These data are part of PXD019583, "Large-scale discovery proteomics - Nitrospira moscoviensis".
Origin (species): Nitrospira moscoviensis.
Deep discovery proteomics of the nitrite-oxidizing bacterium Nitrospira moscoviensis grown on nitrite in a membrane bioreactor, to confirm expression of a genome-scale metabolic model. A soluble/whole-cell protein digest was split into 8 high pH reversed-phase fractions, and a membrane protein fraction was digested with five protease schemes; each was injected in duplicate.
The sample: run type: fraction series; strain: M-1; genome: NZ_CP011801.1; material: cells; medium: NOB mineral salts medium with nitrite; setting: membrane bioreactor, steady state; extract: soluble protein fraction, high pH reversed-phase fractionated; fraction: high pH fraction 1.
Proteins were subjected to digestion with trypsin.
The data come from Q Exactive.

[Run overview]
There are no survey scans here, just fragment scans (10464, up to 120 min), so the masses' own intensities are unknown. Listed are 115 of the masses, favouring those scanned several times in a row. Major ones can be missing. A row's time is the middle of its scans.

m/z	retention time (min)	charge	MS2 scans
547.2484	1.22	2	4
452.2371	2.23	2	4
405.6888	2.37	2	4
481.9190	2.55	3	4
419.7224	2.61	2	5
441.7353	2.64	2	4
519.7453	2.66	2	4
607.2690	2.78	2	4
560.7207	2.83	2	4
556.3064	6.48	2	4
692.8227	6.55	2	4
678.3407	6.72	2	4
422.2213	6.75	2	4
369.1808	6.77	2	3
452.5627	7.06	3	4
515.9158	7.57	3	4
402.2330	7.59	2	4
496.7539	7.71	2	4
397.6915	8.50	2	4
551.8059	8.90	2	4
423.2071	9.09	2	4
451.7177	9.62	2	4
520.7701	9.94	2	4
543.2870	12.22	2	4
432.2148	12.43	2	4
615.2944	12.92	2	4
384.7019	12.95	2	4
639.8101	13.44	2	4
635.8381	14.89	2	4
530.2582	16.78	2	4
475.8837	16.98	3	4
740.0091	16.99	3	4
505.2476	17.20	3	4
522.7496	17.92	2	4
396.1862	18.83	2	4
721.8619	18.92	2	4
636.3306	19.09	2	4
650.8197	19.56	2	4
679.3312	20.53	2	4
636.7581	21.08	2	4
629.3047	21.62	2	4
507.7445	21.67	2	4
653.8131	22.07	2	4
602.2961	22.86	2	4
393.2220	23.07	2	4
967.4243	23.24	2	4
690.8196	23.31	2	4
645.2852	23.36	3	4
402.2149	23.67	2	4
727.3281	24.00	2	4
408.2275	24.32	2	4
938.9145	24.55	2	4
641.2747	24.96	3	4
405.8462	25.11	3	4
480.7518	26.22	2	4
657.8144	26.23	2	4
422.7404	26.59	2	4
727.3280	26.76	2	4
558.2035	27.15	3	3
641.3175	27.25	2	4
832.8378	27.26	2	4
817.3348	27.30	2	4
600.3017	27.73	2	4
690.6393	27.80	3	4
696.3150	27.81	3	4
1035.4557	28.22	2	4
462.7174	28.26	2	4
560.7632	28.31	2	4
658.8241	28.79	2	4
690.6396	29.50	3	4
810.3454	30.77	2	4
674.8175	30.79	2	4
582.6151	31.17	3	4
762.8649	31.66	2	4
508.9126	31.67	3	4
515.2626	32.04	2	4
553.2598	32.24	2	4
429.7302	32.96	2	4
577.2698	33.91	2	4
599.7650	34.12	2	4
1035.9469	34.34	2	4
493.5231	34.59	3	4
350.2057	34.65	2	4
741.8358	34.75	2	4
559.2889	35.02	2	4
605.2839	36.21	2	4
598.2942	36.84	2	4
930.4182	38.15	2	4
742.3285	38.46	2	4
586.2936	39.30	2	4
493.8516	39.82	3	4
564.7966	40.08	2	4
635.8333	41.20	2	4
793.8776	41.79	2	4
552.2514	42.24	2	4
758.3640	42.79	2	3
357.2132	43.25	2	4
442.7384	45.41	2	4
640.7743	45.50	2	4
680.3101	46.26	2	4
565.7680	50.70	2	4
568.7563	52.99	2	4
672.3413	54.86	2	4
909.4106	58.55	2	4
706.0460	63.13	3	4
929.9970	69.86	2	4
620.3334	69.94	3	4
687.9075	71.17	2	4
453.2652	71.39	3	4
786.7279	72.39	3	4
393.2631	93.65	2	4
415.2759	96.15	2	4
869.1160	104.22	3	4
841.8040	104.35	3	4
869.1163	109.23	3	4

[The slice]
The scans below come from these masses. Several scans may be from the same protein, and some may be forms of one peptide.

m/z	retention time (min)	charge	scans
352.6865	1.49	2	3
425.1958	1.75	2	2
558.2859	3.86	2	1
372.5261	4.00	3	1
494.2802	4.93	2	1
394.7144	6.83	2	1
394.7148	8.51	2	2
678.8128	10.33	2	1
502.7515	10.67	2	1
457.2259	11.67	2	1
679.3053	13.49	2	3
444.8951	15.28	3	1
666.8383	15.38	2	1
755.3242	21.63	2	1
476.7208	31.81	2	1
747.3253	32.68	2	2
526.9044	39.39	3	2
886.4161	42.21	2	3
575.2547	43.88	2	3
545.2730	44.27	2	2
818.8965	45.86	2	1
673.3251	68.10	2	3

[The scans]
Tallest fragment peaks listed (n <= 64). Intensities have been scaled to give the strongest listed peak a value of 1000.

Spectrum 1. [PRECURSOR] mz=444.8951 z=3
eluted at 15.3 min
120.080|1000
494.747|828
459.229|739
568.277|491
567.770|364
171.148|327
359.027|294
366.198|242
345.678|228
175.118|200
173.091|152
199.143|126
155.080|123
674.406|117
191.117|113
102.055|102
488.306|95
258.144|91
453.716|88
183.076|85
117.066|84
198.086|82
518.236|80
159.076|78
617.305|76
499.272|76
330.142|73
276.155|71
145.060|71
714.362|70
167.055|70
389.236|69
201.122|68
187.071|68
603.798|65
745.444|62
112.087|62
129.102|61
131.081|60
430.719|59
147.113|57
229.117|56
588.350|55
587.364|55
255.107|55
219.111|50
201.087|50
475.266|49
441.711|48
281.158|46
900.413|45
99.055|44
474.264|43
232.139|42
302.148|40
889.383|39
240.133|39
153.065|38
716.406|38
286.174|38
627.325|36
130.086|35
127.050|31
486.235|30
Marked peaks: 175.12 = y1, 281.16 = y4^2, 345.68 = y5^2, 453.72 = y7^2, 518.24 = y8^2, 567.77 = y9^2, 617.31 = y10^2, 199.14 = b2, 171.15 = a2, 102.06 = E immonium, 112.09 = R-17 immonium
ID: VVVETDERTER
Certainty: almost certain, 99%
Source protein: DNA gyrase subunit A (gyrA, A0A0K2G694)

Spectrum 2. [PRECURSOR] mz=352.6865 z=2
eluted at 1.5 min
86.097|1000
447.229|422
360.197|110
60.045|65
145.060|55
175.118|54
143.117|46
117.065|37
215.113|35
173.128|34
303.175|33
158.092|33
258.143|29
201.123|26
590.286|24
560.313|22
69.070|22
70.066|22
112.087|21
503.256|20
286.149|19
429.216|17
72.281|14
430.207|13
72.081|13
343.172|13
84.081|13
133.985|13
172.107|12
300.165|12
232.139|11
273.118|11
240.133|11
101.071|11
Marked peaks: 175.12 = y1, 232.14 = y2, 303.18 = y3, 360.20 = y4, 447.23 = y5, 560.31 = y6, 145.06 = b2, 258.14 = b3, 158.09 = y1-17, 215.11 = y2-17, 286.15 = y3-17, 343.17 = y4-17, 429.22 = y5-18, 430.21 = y5-17, 300.17 = y7-18^2, 240.13 = b3-18, 60.05 = a1, 117.07 = a2, 173.13 = IS-28 internal, 201.12 = IS internal, 273.12 = SGAG internal, 86.10 = L/I immonium, 112.09 = R-17 immonium
ID: SGISGAGR
Certainty: almost certain, 99%
Source protein: N-acetyl-gamma-glutamyl-phosphate reductase (argC, A0A0K2GB54)

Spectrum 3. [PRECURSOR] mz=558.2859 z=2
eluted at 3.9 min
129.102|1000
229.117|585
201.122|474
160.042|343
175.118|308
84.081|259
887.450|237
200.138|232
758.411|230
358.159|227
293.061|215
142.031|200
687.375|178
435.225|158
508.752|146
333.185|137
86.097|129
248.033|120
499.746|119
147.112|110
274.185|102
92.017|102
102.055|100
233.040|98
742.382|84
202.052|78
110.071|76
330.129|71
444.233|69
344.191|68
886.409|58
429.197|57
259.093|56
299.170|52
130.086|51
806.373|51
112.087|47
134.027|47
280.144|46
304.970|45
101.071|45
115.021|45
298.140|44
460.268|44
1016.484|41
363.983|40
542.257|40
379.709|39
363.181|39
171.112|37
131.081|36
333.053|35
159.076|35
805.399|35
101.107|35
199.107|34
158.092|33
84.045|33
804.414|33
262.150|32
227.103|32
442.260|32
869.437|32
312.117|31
Marked peaks: 175.12 = y1, 262.15 = y2, 333.19 = y3, 280.14 = y5^2, 687.38 = y6, 344.19 = y6^2, 758.41 = y7, 379.71 = y7^2, 887.45 = y8, 444.23 = y8^2, 508.75 = y9^2, 229.12 = b2, 358.16 = b3, 429.20 = b4, 158.09 = y1-17, 542.26 = y5-17, 869.44 = y8-18, 435.23 = y8-18^2, 499.75 = y9-18^2, 201.12 = a2, 131.08 = AS-28 internal, 159.08 = AS internal, 199.11 = PE-28 internal, 200.14 = AK internal, 227.10 = PE internal, 259.09 = EE internal, 298.14 = PEA internal, 312.12 = EEA-18 internal, 330.13 = EEA internal, 84.05 = E-18 immonium, 84.08 = K-17 immonium, 101.11 = K immonium, 102.06 = E immonium, 112.09 = R-17 immonium
ID: VEEAKPEASR
Certainty: almost certain, 99%
Source protein: RND efflux system, membrane fusion protein (NITMOv2_0024, A0A0K2G6A9)

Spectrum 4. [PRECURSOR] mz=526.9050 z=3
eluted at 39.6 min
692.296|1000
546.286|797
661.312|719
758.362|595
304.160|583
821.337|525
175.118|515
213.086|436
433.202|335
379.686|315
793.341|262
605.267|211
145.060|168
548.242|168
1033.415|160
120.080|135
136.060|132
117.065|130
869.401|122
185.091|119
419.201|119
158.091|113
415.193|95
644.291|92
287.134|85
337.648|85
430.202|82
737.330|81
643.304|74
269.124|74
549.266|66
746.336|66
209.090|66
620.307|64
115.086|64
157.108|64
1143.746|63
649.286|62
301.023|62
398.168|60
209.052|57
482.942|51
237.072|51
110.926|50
Marked peaks: 175.12 = y1, 304.16 = y2, 433.20 = y3, 546.29 = y4, 661.31 = y5, 758.36 = y6, 379.69 = y6^2, 746.34 = y12^2, 145.06 = b2, 430.20 = b4, 692.30 = b6, 821.34 = b7, 1033.42 = b9, 157.11 = y1-18, 158.09 = y1-17, 287.13 = y2-17, 415.19 = y3-18, 643.30 = y5-18, 644.29 = y5-17, 869.40 = y7-18, 737.33 = y12-18^2, 337.65 = b6-18^2, 117.07 = a2, 793.34 = a7, 185.09 = PD-28 internal, 213.09 = PD internal, 419.20 = RFD internal, 548.24 = ERFD internal, 120.08 = F immonium
ID: SGERFDEPDLEER
Certainty: almost certain, 99%
Source protein: Elongation factor P (efp, A0A0K2GC09)

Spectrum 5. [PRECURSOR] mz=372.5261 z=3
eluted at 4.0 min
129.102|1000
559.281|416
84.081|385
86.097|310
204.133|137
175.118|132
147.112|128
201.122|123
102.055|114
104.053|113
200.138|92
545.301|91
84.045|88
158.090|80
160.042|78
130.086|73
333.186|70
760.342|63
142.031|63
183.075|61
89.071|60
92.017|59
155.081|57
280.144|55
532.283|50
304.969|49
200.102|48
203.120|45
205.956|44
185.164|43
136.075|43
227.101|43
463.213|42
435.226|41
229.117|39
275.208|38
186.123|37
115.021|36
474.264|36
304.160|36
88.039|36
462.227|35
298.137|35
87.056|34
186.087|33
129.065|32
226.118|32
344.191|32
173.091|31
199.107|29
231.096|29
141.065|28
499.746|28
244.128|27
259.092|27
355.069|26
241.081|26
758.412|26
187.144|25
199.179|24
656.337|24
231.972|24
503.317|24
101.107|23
The same neutral mass as scan 3, at another charge and at about the same time. Recurring here: scan 3's b2, y1, y3, y5^2, y6^2 and y7.
Marked peaks: 175.12 = y1, 333.19 = y3, 462.23 = y4, 559.28 = y5, 280.14 = y5^2, 344.19 = y6^2, 758.41 = y7, 229.12 = b2, 158.09 = y1-17, 435.23 = y8-18^2, 499.75 = y9-18^2, 201.12 = a2, 298.14 = PEA internal, 84.05 = E-18 immonium, 84.08 = K-17 immonium, 101.11 = K immonium, 102.06 = E immonium
ID: VEEAKPEASR
Certainty: almost certain, 99%
Source protein: RND efflux system, membrane fusion protein (NITMOv2_0024, A0A0K2G6A9)

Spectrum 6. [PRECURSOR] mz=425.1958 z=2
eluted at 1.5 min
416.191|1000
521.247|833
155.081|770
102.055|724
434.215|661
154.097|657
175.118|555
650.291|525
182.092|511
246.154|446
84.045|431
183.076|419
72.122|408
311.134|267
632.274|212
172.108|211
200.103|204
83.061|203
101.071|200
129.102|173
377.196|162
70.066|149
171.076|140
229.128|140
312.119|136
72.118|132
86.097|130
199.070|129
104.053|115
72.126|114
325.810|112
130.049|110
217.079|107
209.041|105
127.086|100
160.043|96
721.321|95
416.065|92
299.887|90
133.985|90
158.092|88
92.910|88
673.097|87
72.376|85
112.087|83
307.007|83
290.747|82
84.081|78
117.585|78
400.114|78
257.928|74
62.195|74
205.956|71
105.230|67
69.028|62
Marked peaks: 175.12 = y1, 246.15 = y2, 377.20 = y3, 434.22 = y4, 521.25 = y5, 650.29 = y6, 721.32 = y7, 200.10 = b2, 158.09 = y1-17, 229.13 = y2-17, 632.27 = y6-18, 182.09 = b2-18, 183.08 = b2-17, 311.13 = b3-18, 312.12 = b3-17, 101.07 = a1, 172.11 = a2, 416.19 = prec-18^2, 199.07 = ES-18 internal, 217.08 = ES internal, 84.05 = E-18 immonium, 102.06 = E immonium, 104.05 = M immonium, 112.09 = R-17 immonium
ID: QAESGMAR
Certainty: almost certain, 99%
Source protein: Carbamoyl phosphate synthase large chain (carB, A0A0K2GFT3)

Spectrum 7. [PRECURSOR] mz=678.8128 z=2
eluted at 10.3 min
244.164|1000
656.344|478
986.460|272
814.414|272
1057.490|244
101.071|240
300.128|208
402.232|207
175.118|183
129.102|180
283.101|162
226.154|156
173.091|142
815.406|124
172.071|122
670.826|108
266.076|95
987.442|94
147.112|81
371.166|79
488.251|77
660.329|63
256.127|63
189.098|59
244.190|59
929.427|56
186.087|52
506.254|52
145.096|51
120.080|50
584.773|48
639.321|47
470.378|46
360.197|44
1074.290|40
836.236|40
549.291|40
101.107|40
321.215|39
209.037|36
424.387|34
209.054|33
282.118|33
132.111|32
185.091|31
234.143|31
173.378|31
Marked peaks: 175.12 = y1, 360.20 = y3, 488.25 = y5, 656.34 = y7, 814.41 = y9, 929.43 = y10, 986.46 = y11, 1057.49 = y12, 172.07 = b2, 300.13 = b3, 371.17 = b4, 639.32 = y7-17, 584.77 = y13-17^2, 282.12 = b3-18, 283.10 = b3-17, 186.09 = GQ internal, 256.13 = GTP internal, 101.07 = Q immonium
ID: NGQAGDGTPAGAANR
Certainty: almost certain, 99%
Source protein: RND efflux system, membrane fusion protein (NITMOv2_0024, A0A0K2G6A9)

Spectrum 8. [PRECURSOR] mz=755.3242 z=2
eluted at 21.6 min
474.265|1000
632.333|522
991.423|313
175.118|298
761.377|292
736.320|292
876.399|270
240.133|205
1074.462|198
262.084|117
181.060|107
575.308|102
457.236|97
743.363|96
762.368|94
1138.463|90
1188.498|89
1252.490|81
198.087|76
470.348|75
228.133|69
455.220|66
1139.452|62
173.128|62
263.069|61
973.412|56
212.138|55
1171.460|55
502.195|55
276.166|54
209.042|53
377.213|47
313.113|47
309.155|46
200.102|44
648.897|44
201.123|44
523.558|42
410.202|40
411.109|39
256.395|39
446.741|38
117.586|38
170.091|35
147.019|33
Marked peaks: 175.12 = y1, 276.17 = y2, 377.21 = y3, 474.27 = y4, 575.31 = y5, 632.33 = y6, 761.38 = y7, 876.40 = y8, 991.42 = y9, 1138.46 = y10, 457.24 = y4-17, 743.36 = y7-18, 973.41 = y9-18, 1074.46 = y10-64, 240.13 = b3-18, 455.22 = b5-64, 502.20 = b5-17, 173.13 = SL-28 internal, 201.12 = SL internal, 228.13 = LN internal, 262.08 = NM[Oxidation] internal, 263.07 = M[Oxidation]D internal
ID: GSLNM[Oxidation]DDEGTPTTR
Certainty: almost certain, 99%
Source protein: Putative peptidase (tldD, A0A0K2GAC9)

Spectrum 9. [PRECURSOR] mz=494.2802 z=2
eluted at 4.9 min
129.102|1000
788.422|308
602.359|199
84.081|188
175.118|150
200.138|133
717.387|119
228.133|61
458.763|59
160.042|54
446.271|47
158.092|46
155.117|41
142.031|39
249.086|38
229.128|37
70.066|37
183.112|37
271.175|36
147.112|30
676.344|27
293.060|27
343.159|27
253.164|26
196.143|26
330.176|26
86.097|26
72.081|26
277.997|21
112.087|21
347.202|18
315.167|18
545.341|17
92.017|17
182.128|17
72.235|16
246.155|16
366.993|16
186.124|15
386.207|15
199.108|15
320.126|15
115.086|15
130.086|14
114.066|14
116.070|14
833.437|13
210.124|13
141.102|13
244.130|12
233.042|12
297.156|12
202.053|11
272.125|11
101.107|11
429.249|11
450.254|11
Marked peaks: 175.12 = y1, 246.16 = y2, 347.20 = y3, 446.27 = y4, 545.34 = y5, 602.36 = y6, 717.39 = y7, 788.42 = y8, 458.76 = y9^2, 200.14 = b2, 271.18 = b3, 158.09 = y1-17, 229.13 = y2-17, 330.18 = y3-17, 450.25 = y9-17^2, 182.13 = b2-18, 183.11 = b2-17, 253.16 = b3-18, 272.13 = DGV internal, 315.17 = KAD internal, 343.16 = ADGV internal, 72.08 = V immonium, 84.08 = K-17 immonium, 101.11 = K immonium, 112.09 = R-17 immonium
ID: AKADGVVTAR
Certainty: almost certain, 99%
Source protein: Uncharacterized protein (NITMOv2_1027, A0A0K2G931)

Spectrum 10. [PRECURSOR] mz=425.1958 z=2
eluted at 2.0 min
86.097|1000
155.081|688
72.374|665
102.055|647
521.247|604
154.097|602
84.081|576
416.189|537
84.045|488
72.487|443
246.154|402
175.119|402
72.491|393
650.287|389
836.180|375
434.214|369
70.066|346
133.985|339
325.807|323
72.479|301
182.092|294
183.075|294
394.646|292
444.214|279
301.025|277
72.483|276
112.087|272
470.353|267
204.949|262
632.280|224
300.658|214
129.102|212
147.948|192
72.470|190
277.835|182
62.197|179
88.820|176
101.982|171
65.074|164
The same precursor as scan 6 and at about the same time. Shared peaks include scan 6's y1, y2, y4, y5 and y6.
Marked peaks: 175.12 = y1, 246.15 = y2, 434.21 = y4, 521.25 = y5, 650.29 = y6, 632.28 = y6-18, 182.09 = b2-18, 183.08 = b2-17, 416.19 = prec-18^2, 84.05 = E-18 immonium, 102.06 = E immonium, 112.09 = R-17 immonium
ID: QAESGMAR
Certainty: almost certain, 99%
Source protein: Carbamoyl phosphate synthase large chain (carB, A0A0K2GFT3)

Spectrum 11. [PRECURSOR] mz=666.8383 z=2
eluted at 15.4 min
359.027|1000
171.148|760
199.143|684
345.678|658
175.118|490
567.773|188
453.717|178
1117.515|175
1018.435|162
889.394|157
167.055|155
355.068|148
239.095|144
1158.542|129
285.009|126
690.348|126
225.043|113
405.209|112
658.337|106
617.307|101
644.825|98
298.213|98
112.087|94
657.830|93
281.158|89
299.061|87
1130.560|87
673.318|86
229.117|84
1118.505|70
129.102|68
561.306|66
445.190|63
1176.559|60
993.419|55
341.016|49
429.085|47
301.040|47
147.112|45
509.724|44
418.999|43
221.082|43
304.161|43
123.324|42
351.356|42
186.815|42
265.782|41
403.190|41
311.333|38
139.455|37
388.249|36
The same neutral mass as scan 1, at another charge and at about the same time. Shared peaks include scan 1's b2, y1, y5^2, y7^2, y9^2 and y10^2.
Marked peaks: 175.12 = y1, 304.16 = y2, 405.21 = y3, 561.31 = y4, 690.35 = y5, 345.68 = y5^2, 403.19 = y6^2, 453.72 = y7^2, 567.77 = y9^2, 617.31 = y10^2, 199.14 = b2, 298.21 = b3, 1158.54 = b10, 673.32 = y5-17, 889.39 = y7-17, 1018.44 = y8-17, 509.72 = y8-17^2, 1117.52 = y9-17, 171.15 = a2, 1130.56 = a10, 657.83 = prec-18^2, 658.34 = prec-17^2, 229.12 = VE internal, 445.19 = VETD internal, 112.09 = R-17 immonium
ID: VVVETDERTER
Certainty: almost certain, 99%
Source protein: DNA gyrase subunit A (gyrA, A0A0K2G694)

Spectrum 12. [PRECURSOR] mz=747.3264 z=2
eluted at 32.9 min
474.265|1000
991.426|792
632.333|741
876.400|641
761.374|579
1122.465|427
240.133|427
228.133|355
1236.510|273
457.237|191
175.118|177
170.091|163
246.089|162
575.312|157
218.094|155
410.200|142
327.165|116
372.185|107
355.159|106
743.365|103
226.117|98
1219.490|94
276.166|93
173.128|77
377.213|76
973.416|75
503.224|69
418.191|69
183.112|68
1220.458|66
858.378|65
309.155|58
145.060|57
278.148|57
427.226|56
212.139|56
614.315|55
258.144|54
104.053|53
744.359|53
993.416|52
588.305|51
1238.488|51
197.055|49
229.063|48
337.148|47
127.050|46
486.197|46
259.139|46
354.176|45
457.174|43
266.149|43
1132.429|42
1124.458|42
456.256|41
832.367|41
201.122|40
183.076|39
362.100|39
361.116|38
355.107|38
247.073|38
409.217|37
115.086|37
Against scan 8, this peptide measures about 16.00 Da lighter. Shared peaks include scan 8's y2, y3, y4, y5, y6, y7, y8 and y9. Moved by the same mass: scan 8's y10 to 1122.47.
Marked peaks: 175.12 = y1, 276.17 = y2, 377.21 = y3, 474.27 = y4, 575.31 = y5, 632.33 = y6, 761.37 = y7, 876.40 = y8, 991.43 = y9, 1122.47 = y10, 1236.51 = y11, 145.06 = b2, 258.14 = b3, 372.19 = b4, 503.22 = b5, 259.14 = y2-17, 456.26 = y4-18, 457.24 = y4-17, 743.37 = y7-18, 973.42 = y9-18, 1219.49 = y11-17, 127.05 = b2-18, 240.13 = b3-18, 354.18 = b4-18, 355.16 = b4-17, 486.20 = b5-17, 173.13 = SL-28 internal, 183.11 = SL-18 internal, 201.12 = SL internal, 218.09 = NM-28 internal, 228.13 = LN internal, 246.09 = NM internal, 247.07 = MD internal, 361.12 = NMD internal, 362.10 = MDD internal, 104.05 = M immonium
ID: GSLNMDDEGTPTTR
Certainty: almost certain, 99%
Source protein: Putative peptidase (tldD, A0A0K2GAC9)

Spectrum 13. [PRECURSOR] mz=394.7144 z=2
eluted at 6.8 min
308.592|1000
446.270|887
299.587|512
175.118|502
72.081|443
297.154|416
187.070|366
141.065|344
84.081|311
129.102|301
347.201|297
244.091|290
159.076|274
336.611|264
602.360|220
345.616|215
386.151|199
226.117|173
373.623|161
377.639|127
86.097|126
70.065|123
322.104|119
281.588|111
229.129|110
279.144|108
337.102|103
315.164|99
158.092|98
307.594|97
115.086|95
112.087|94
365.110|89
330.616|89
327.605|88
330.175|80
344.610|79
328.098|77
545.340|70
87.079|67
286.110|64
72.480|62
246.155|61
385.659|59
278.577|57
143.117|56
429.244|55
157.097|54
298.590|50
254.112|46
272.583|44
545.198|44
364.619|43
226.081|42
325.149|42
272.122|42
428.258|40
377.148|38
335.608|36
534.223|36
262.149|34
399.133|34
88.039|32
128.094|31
Compared with scan 9, this peptide measures about 199.13 Da lighter. Shared peaks include scan 9's y1, y2, y3, y4, y5 and y6.
Marked peaks: 175.12 = y1, 246.16 = y2, 347.20 = y3, 446.27 = y4, 545.34 = y5, 602.36 = y6, 187.07 = b2, 244.09 = b3, 158.09 = y1-17, 229.13 = y2-17, 330.18 = y3-17, 428.26 = y4-18, 429.24 = y4-17, 226.08 = b3-18, 325.15 = b4-18, 159.08 = a2, 272.12 = DGV internal, 72.08 = V immonium, 88.04 = D immonium, 112.09 = R-17 immonium
ID: ADGVVTAR
Certainty: almost certain, 99%
Source protein: Uncharacterized protein (NITMOv2_1027, A0A0K2G931)

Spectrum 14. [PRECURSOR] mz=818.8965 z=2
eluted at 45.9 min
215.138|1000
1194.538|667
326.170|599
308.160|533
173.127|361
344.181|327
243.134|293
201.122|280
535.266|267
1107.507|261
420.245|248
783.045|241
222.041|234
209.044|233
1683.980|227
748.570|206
Marked peaks: 420.25 = y4, 535.27 = y5, 1107.51 = y11, 1194.54 = y12, 243.13 = b2, 344.18 = b3, 326.17 = b3-18, 215.14 = a2, 173.13 = TV-28 internal, 201.12 = TV internal
ID: ELTVSGDEGTLDTATK
Certainty: highly likely, 90%
Source protein: LPS export ABC transporter periplasmic protein LptC (NITMOv2_1235, A0A0K2G9N4)

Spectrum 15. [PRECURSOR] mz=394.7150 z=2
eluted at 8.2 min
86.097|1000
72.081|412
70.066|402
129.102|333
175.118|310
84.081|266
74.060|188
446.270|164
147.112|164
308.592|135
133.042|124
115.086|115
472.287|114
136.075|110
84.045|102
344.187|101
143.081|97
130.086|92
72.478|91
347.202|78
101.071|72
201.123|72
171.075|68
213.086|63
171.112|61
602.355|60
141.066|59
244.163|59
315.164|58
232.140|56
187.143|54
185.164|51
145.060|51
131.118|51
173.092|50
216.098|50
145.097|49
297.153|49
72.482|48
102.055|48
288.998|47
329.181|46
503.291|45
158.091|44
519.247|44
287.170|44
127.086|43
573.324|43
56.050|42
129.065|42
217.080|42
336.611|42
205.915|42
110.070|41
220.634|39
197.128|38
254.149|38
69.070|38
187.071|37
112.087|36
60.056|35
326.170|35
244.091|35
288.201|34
The same precursor as scan 13. Recurring here: that scan's b2, b3, y1, y3, y4 and y6.
Marked peaks: 175.12 = y1, 347.20 = y3, 446.27 = y4, 602.36 = y6, 187.07 = b2, 244.09 = b3, 158.09 = y1-17, 216.10 = a3, 72.08 = V immonium, 74.06 = T immonium, 112.09 = R-17 immonium
ID: ADGVVTAR
Certainty: highly likely, 95%
Source protein: Uncharacterized protein (NITMOv2_1027, A0A0K2G931)

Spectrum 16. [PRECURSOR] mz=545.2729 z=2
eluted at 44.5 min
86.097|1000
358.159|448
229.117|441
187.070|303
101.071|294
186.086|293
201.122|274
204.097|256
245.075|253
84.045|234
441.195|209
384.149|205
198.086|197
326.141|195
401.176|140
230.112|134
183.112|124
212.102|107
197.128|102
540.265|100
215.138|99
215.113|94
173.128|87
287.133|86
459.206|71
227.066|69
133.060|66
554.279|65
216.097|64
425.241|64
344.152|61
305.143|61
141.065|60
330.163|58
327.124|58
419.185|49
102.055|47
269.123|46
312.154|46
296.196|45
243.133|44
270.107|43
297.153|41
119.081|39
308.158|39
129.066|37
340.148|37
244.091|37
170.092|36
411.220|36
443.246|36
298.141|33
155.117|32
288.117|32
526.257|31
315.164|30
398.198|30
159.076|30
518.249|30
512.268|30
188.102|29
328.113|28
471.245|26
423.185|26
Marked peaks: 204.10 = y2, 305.14 = y3, 419.19 = y5, 518.25 = y6, 229.12 = b2, 358.16 = b3, 471.25 = b4, 186.09 = y2-18, 187.07 = y2-17, 287.13 = y3-18, 288.12 = y3-17, 344.15 = y4-18, 401.18 = y5-18, 340.15 = b3-18, 554.28 = b5-18, 201.12 = a2, 330.16 = a3, 443.25 = a4, 141.07 = GT-18 internal, 159.08 = GT internal, 197.13 = IT-18 internal, 198.09 = GGT-18 internal, 212.10 = TQ-18 internal, 215.14 = IT internal, 216.10 = GGT internal, 227.07 = DE-18 internal, 230.11 = TQ internal, 243.13 = EI internal, 245.08 = DE internal, 315.16 = TVGG internal, 459.21 = DEIT internal, 84.05 = E-18 immonium, 86.10 = L/I immonium, 101.07 = Q immonium, 102.06 = E immonium
ID: IDEITVGGTQG
Certainty: almost certain, 99%
Source protein: Putative peptidase (tldD, A0A0K2GAC9)

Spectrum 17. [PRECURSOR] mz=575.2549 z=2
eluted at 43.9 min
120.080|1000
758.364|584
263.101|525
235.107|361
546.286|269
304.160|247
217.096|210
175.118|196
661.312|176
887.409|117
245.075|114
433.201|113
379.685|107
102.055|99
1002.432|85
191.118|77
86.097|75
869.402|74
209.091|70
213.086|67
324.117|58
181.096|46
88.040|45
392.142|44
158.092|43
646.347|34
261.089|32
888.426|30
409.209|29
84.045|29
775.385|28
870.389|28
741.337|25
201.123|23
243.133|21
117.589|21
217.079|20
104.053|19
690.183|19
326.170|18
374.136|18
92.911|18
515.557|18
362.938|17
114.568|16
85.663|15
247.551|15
Against scan 4, the neutral mass is about 429.20 Da lighter. Recurring here: that scan's y1, y2, y3, y4, y5, y6 and y6^2. Shifted by that mass: that scan's b6 to 263.10 (b2 here), b7 to 392.14 (b3 here).
Marked peaks: 175.12 = y1, 304.16 = y2, 433.20 = y3, 546.29 = y4, 661.31 = y5, 758.36 = y6, 379.69 = y6^2, 887.41 = y7, 1002.43 = y8, 263.10 = b2, 392.14 = b3, 158.09 = y1-17, 741.34 = y6-17, 869.40 = y7-18, 374.14 = b3-18, 235.11 = a2, 213.09 = PD internal, 217.08 = DE-28 internal, 243.13 = LE internal, 245.08 = DE internal, 326.17 = PDL internal, 84.05 = E-18 immonium, 86.10 = L/I immonium, 88.04 = D immonium, 102.06 = E immonium, 120.08 = F immonium
ID: FDEPDLEER
Certainty: almost certain, 99%
Source protein: Elongation factor P (efp, A0A0K2GC09)

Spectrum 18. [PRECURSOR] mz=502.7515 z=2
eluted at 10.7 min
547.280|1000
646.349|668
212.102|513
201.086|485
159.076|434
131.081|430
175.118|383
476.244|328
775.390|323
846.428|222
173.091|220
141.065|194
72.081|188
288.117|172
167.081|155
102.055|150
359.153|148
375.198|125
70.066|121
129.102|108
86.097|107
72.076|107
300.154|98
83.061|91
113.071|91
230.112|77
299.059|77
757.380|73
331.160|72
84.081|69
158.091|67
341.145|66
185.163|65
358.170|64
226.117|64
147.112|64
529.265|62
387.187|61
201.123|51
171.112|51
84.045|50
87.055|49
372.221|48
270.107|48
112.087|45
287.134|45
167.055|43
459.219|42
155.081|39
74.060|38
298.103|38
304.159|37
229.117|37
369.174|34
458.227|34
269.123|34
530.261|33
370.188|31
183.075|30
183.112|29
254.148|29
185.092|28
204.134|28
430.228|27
Marked peaks: 175.12 = y1, 304.16 = y2, 375.20 = y3, 476.24 = y4, 547.28 = y5, 646.35 = y6, 775.39 = y7, 846.43 = y8, 159.08 = b2, 230.11 = b3, 359.15 = b4, 458.23 = b5, 158.09 = y1-17, 287.13 = y2-17, 358.17 = y3-17, 459.22 = y4-17, 757.38 = y7-18, 141.07 = b2-18, 212.10 = b3-18, 341.15 = b4-18, 131.08 = a2, 331.16 = a4, 430.23 = a5, 155.08 = AT-18 internal, 171.11 = VA internal, 173.09 = AT internal, 183.08 = AE-18 internal, 201.09 = AE internal, 201.12 = EV-28 internal, 229.12 = EV internal, 270.11 = SAE-18 internal, 288.12 = SAE internal, 300.15 = AEV internal, 387.19 = SAEV internal, 72.08 = V immonium, 74.06 = T immonium, 84.05 = E-18 immonium, 102.06 = E immonium, 112.09 = R-17 immonium
ID: ASAEVATAER
Certainty: almost certain, 99%
Source protein: Putative peptidase (tldD, A0A0K2GAC9)

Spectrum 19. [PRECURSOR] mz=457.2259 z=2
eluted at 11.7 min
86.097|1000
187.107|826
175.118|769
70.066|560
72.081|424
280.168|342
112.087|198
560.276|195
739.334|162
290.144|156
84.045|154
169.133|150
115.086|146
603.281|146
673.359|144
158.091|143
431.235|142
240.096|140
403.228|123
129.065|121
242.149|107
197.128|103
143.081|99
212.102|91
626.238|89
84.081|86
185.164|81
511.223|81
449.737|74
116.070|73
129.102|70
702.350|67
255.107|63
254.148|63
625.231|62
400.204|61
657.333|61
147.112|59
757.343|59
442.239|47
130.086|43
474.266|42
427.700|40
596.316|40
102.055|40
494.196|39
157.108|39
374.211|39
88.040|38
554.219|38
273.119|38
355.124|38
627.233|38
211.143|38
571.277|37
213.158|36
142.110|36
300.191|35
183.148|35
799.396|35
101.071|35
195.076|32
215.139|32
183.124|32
Marked peaks: 175.12 = y1, 290.14 = y2, 403.23 = y3, 280.17 = y4^2, 240.10 = b2, 355.12 = b3, 511.22 = b4, 739.33 = b6, 157.11 = y1-18, 158.09 = y1-17, 273.12 = y2-17, 657.33 = y5-17, 494.20 = b4-17, 84.05 = a1, 212.10 = a2, 86.10 = L/I immonium, 88.04 = D immonium, 101.07 = Q immonium, 112.09 = R-17 immonium
ID: [Gln->pyro-Glu]-QQDRIDR
Certainty: almost certain, 98%
Source protein: Uncharacterized protein (NITMOv2_1027, A0A0K2G931)
Probable second peptide in the scan: AAVIEGAQR (2+, m/z 457.75): 143.08 = b2, 242.15 = b3, 374.21 = y3, 431.24 = y4, 560.28 = y5, 673.36 = y6

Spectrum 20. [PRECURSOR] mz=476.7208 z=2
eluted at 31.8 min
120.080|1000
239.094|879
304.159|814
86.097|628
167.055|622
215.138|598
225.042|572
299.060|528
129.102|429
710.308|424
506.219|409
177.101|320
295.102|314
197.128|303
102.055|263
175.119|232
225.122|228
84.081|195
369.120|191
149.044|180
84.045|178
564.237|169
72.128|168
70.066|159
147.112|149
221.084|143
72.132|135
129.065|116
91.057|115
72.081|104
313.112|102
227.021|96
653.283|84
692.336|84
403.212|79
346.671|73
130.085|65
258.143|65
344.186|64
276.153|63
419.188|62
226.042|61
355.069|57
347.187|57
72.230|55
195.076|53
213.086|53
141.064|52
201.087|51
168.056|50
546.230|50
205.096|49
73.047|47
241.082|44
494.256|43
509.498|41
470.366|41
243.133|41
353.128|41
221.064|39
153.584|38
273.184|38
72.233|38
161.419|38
Marked peaks: 175.12 = y1, 304.16 = y2, 419.19 = y3, 506.22 = y4, 653.28 = y5, 710.31 = y6, 243.13 = b2, 225.12 = b2-18, 102.06 = a1, 215.14 = a2, 84.05 = E-18 immonium, 86.10 = L/I immonium, 120.08 = F immonium
ID: ELGFSDER
Certainty: almost certain, 99%
Source protein: Carbamoyl phosphate synthase large chain (carB, A0A0K2GFT3)

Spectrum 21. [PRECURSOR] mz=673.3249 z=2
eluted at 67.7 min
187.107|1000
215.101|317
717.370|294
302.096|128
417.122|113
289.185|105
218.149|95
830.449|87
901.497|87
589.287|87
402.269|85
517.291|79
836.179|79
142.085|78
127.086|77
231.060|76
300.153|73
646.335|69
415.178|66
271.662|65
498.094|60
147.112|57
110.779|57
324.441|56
Marked peaks: 147.11 = y1, 218.15 = y2, 289.19 = y3, 402.27 = y4, 517.29 = y5, 646.34 = y6, 717.37 = y7, 830.45 = y8, 901.50 = y9, 215.10 = b2, 187.11 = a2, 231.06 = DD internal, 300.15 = DAI internal, 302.10 = DDA internal, 415.18 = DDAI internal
ID: DVDDAIAEDLAAK
Certainty: almost certain, 99%
Source protein: RND efflux system, membrane fusion protein (NITMOv2_0024, A0A0K2G6A9)

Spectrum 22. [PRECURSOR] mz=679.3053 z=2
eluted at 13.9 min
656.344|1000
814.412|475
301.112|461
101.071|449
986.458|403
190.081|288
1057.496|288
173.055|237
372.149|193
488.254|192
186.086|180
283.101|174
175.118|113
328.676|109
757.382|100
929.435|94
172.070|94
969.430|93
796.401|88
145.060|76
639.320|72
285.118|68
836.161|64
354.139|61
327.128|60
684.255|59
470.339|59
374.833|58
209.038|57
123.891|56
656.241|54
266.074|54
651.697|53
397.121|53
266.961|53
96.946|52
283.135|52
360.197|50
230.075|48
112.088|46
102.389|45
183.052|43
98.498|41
Relative to scan 7, this peptide measures about 0.98 Da heavier. The peaks in common include that scan's y1, y3, y5, y7, y9, y10, y11 and y12. Shifted by that mass: scan 7's b2 to 173.06, b3 to 301.11, b4 to 372.15.
Marked peaks: 175.12 = y1, 360.20 = y3, 488.25 = y5, 656.34 = y7, 328.68 = y7^2, 814.41 = y9, 929.44 = y10, 986.46 = y11, 1057.50 = y12, 173.06 = b2, 301.11 = b3, 372.15 = b4, 639.32 = y7-17, 796.40 = y9-18, 969.43 = y11-17, 283.10 = b3-18, 354.14 = b4-18, 684.26 = b8-18, 145.06 = a2, 186.09 = GQ internal, 230.08 = GDG internal, 101.07 = Q immonium, 112.09 = R-17 immonium
ID: N[Deamidated]GQAGDGTPAGAANR
Certainty: almost certain, 98%
Source protein: RND efflux system, membrane fusion protein (NITMOv2_0024, A0A0K2G6A9)

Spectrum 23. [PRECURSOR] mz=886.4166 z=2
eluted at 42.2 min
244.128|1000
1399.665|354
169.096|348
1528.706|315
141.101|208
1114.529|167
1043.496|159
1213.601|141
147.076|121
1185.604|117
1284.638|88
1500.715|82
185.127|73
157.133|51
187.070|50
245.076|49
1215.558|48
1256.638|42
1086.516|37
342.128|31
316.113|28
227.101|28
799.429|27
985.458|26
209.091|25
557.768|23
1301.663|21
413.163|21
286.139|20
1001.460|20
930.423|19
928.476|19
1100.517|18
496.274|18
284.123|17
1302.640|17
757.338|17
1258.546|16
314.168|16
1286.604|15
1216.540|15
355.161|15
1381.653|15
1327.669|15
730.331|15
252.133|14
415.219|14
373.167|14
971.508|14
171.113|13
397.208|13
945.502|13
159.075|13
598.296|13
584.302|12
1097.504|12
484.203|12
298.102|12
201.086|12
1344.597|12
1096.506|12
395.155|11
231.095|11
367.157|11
Marked peaks: 147.08 = y2, 244.13 = y3, 373.17 = y4, 1258.55 = y12, 185.13 = b2, 314.17 = b3, 415.22 = b4, 799.43 = b7, 928.48 = b8, 1043.50 = b9, 1114.53 = b10, 557.77 = b10^2, 1213.60 = b11, 1284.64 = b12, 1399.67 = b13, 1528.71 = b14, 355.16 = y4-18, 397.21 = b4-18, 496.27 = b5-18, 1097.50 = b10-17, 598.30 = b11-18^2, 1381.65 = b13-18, 157.13 = a2, 1185.60 = a11, 1256.64 = a12, 1500.72 = a14, 141.10 = PA-28 internal, 159.08 = DA-28 internal, 169.10 = PA internal, 171.11 = AV internal, 187.07 = DA internal, 201.09 = AE internal, 209.09 = EP-18 internal, 227.10 = EP internal, 231.10 = ET internal, 245.08 = ED internal, 286.14 = DAV internal, 298.10 = EDA-18 internal, 316.11 = EDA internal, 342.13 = DEP internal, 413.16 = ADEP internal
ID: LAETVEREDAVADEPAG
Certainty: almost certain, 99%
Source protein: DNA gyrase subunit A (gyrA, A0A0K2G694)

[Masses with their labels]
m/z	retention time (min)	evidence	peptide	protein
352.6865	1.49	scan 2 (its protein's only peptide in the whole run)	SGISGAGR	argC (rests on one peptide)
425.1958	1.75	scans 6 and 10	QAESGMAR	carB
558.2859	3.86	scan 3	VEEAKPEASR	RND efflux system, membrane fusion protein (A0A0K2G6A9)
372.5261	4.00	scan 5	VEEAKPEASR	RND efflux system, membrane fusion protein (A0A0K2G6A9)
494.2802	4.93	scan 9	AKADGVVTAR	Uncharacterized protein (A0A0K2G931)
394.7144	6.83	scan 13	ADGVVTAR	Uncharacterized protein (A0A0K2G931)
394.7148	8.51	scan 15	ADGVVTAR	Uncharacterized protein (A0A0K2G931)
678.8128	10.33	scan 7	NGQAGDGTPAGAANR	RND efflux system, membrane fusion protein (A0A0K2G6A9)
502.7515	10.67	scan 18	ASAEVATAER	tldD
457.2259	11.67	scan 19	[Gln->pyro-Glu]-QQDRIDR	Uncharacterized protein (A0A0K2G931)
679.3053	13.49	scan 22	N[Deamidated]GQAGDGTPAGAANR	RND efflux system, membrane fusion protein (A0A0K2G6A9)
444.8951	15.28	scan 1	VVVETDERTER	gyrA
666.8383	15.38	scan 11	VVVETDERTER	gyrA
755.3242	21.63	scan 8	GSLNM[Oxidation]DDEGTPTTR	tldD
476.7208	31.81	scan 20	ELGFSDER	carB
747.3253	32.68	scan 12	GSLNMDDEGTPTTR	tldD
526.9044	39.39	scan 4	SGERFDEPDLEER	efp
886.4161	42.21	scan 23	LAETVEREDAVADEPAG	gyrA
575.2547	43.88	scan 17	FDEPDLEER	efp
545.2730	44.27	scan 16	IDEITVGGTQG	tldD
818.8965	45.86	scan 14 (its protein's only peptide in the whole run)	ELTVSGDEGTLDTATK	LPS export ABC transporter periplasmic protein LptC (A0A0K2G9N4) (rests on one peptide)
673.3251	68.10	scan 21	DVDDAIAEDLAAK	RND efflux system, membrane fusion protein (A0A0K2G6A9)

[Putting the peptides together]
- Scans 1, 11 and 23: 2 peptides of DNA gyrase subunit A (gyrA, A0A0K2G694). These scans cover residues 245-255 and 808-824 of its 824 residues.
- Scans 3, 5, 7, 21 and 22: 3 peptides of RND efflux system, membrane fusion protein (NITMOv2_0024, A0A0K2G6A9). These scans cover residues 147-159 and 388-412 of its 415 residues.
- Scans 4 and 17: 2 peptides of Elongation factor P (efp, A0A0K2GC09). These scans cover residues 56-68 of its 186 residues.
- Scans 6, 10 and 20: 2 peptides of Carbamoyl phosphate synthase large chain (carB, A0A0K2GFT3). These scans cover residues 504-511 and 699-706 of its 1084 residues.
- Scans 8, 12, 16 and 18: 3 peptides of Putative peptidase (tldD, A0A0K2GAC9). These scans cover residues 141-150, 319-332 and 484-494 of its 494 residues.
- Scans 9, 13, 15 and 19: 3 peptides of Uncharacterized protein (NITMOv2_1027, A0A0K2G931). These scans cover residues 58-64 and 69-78 of its 107 residues.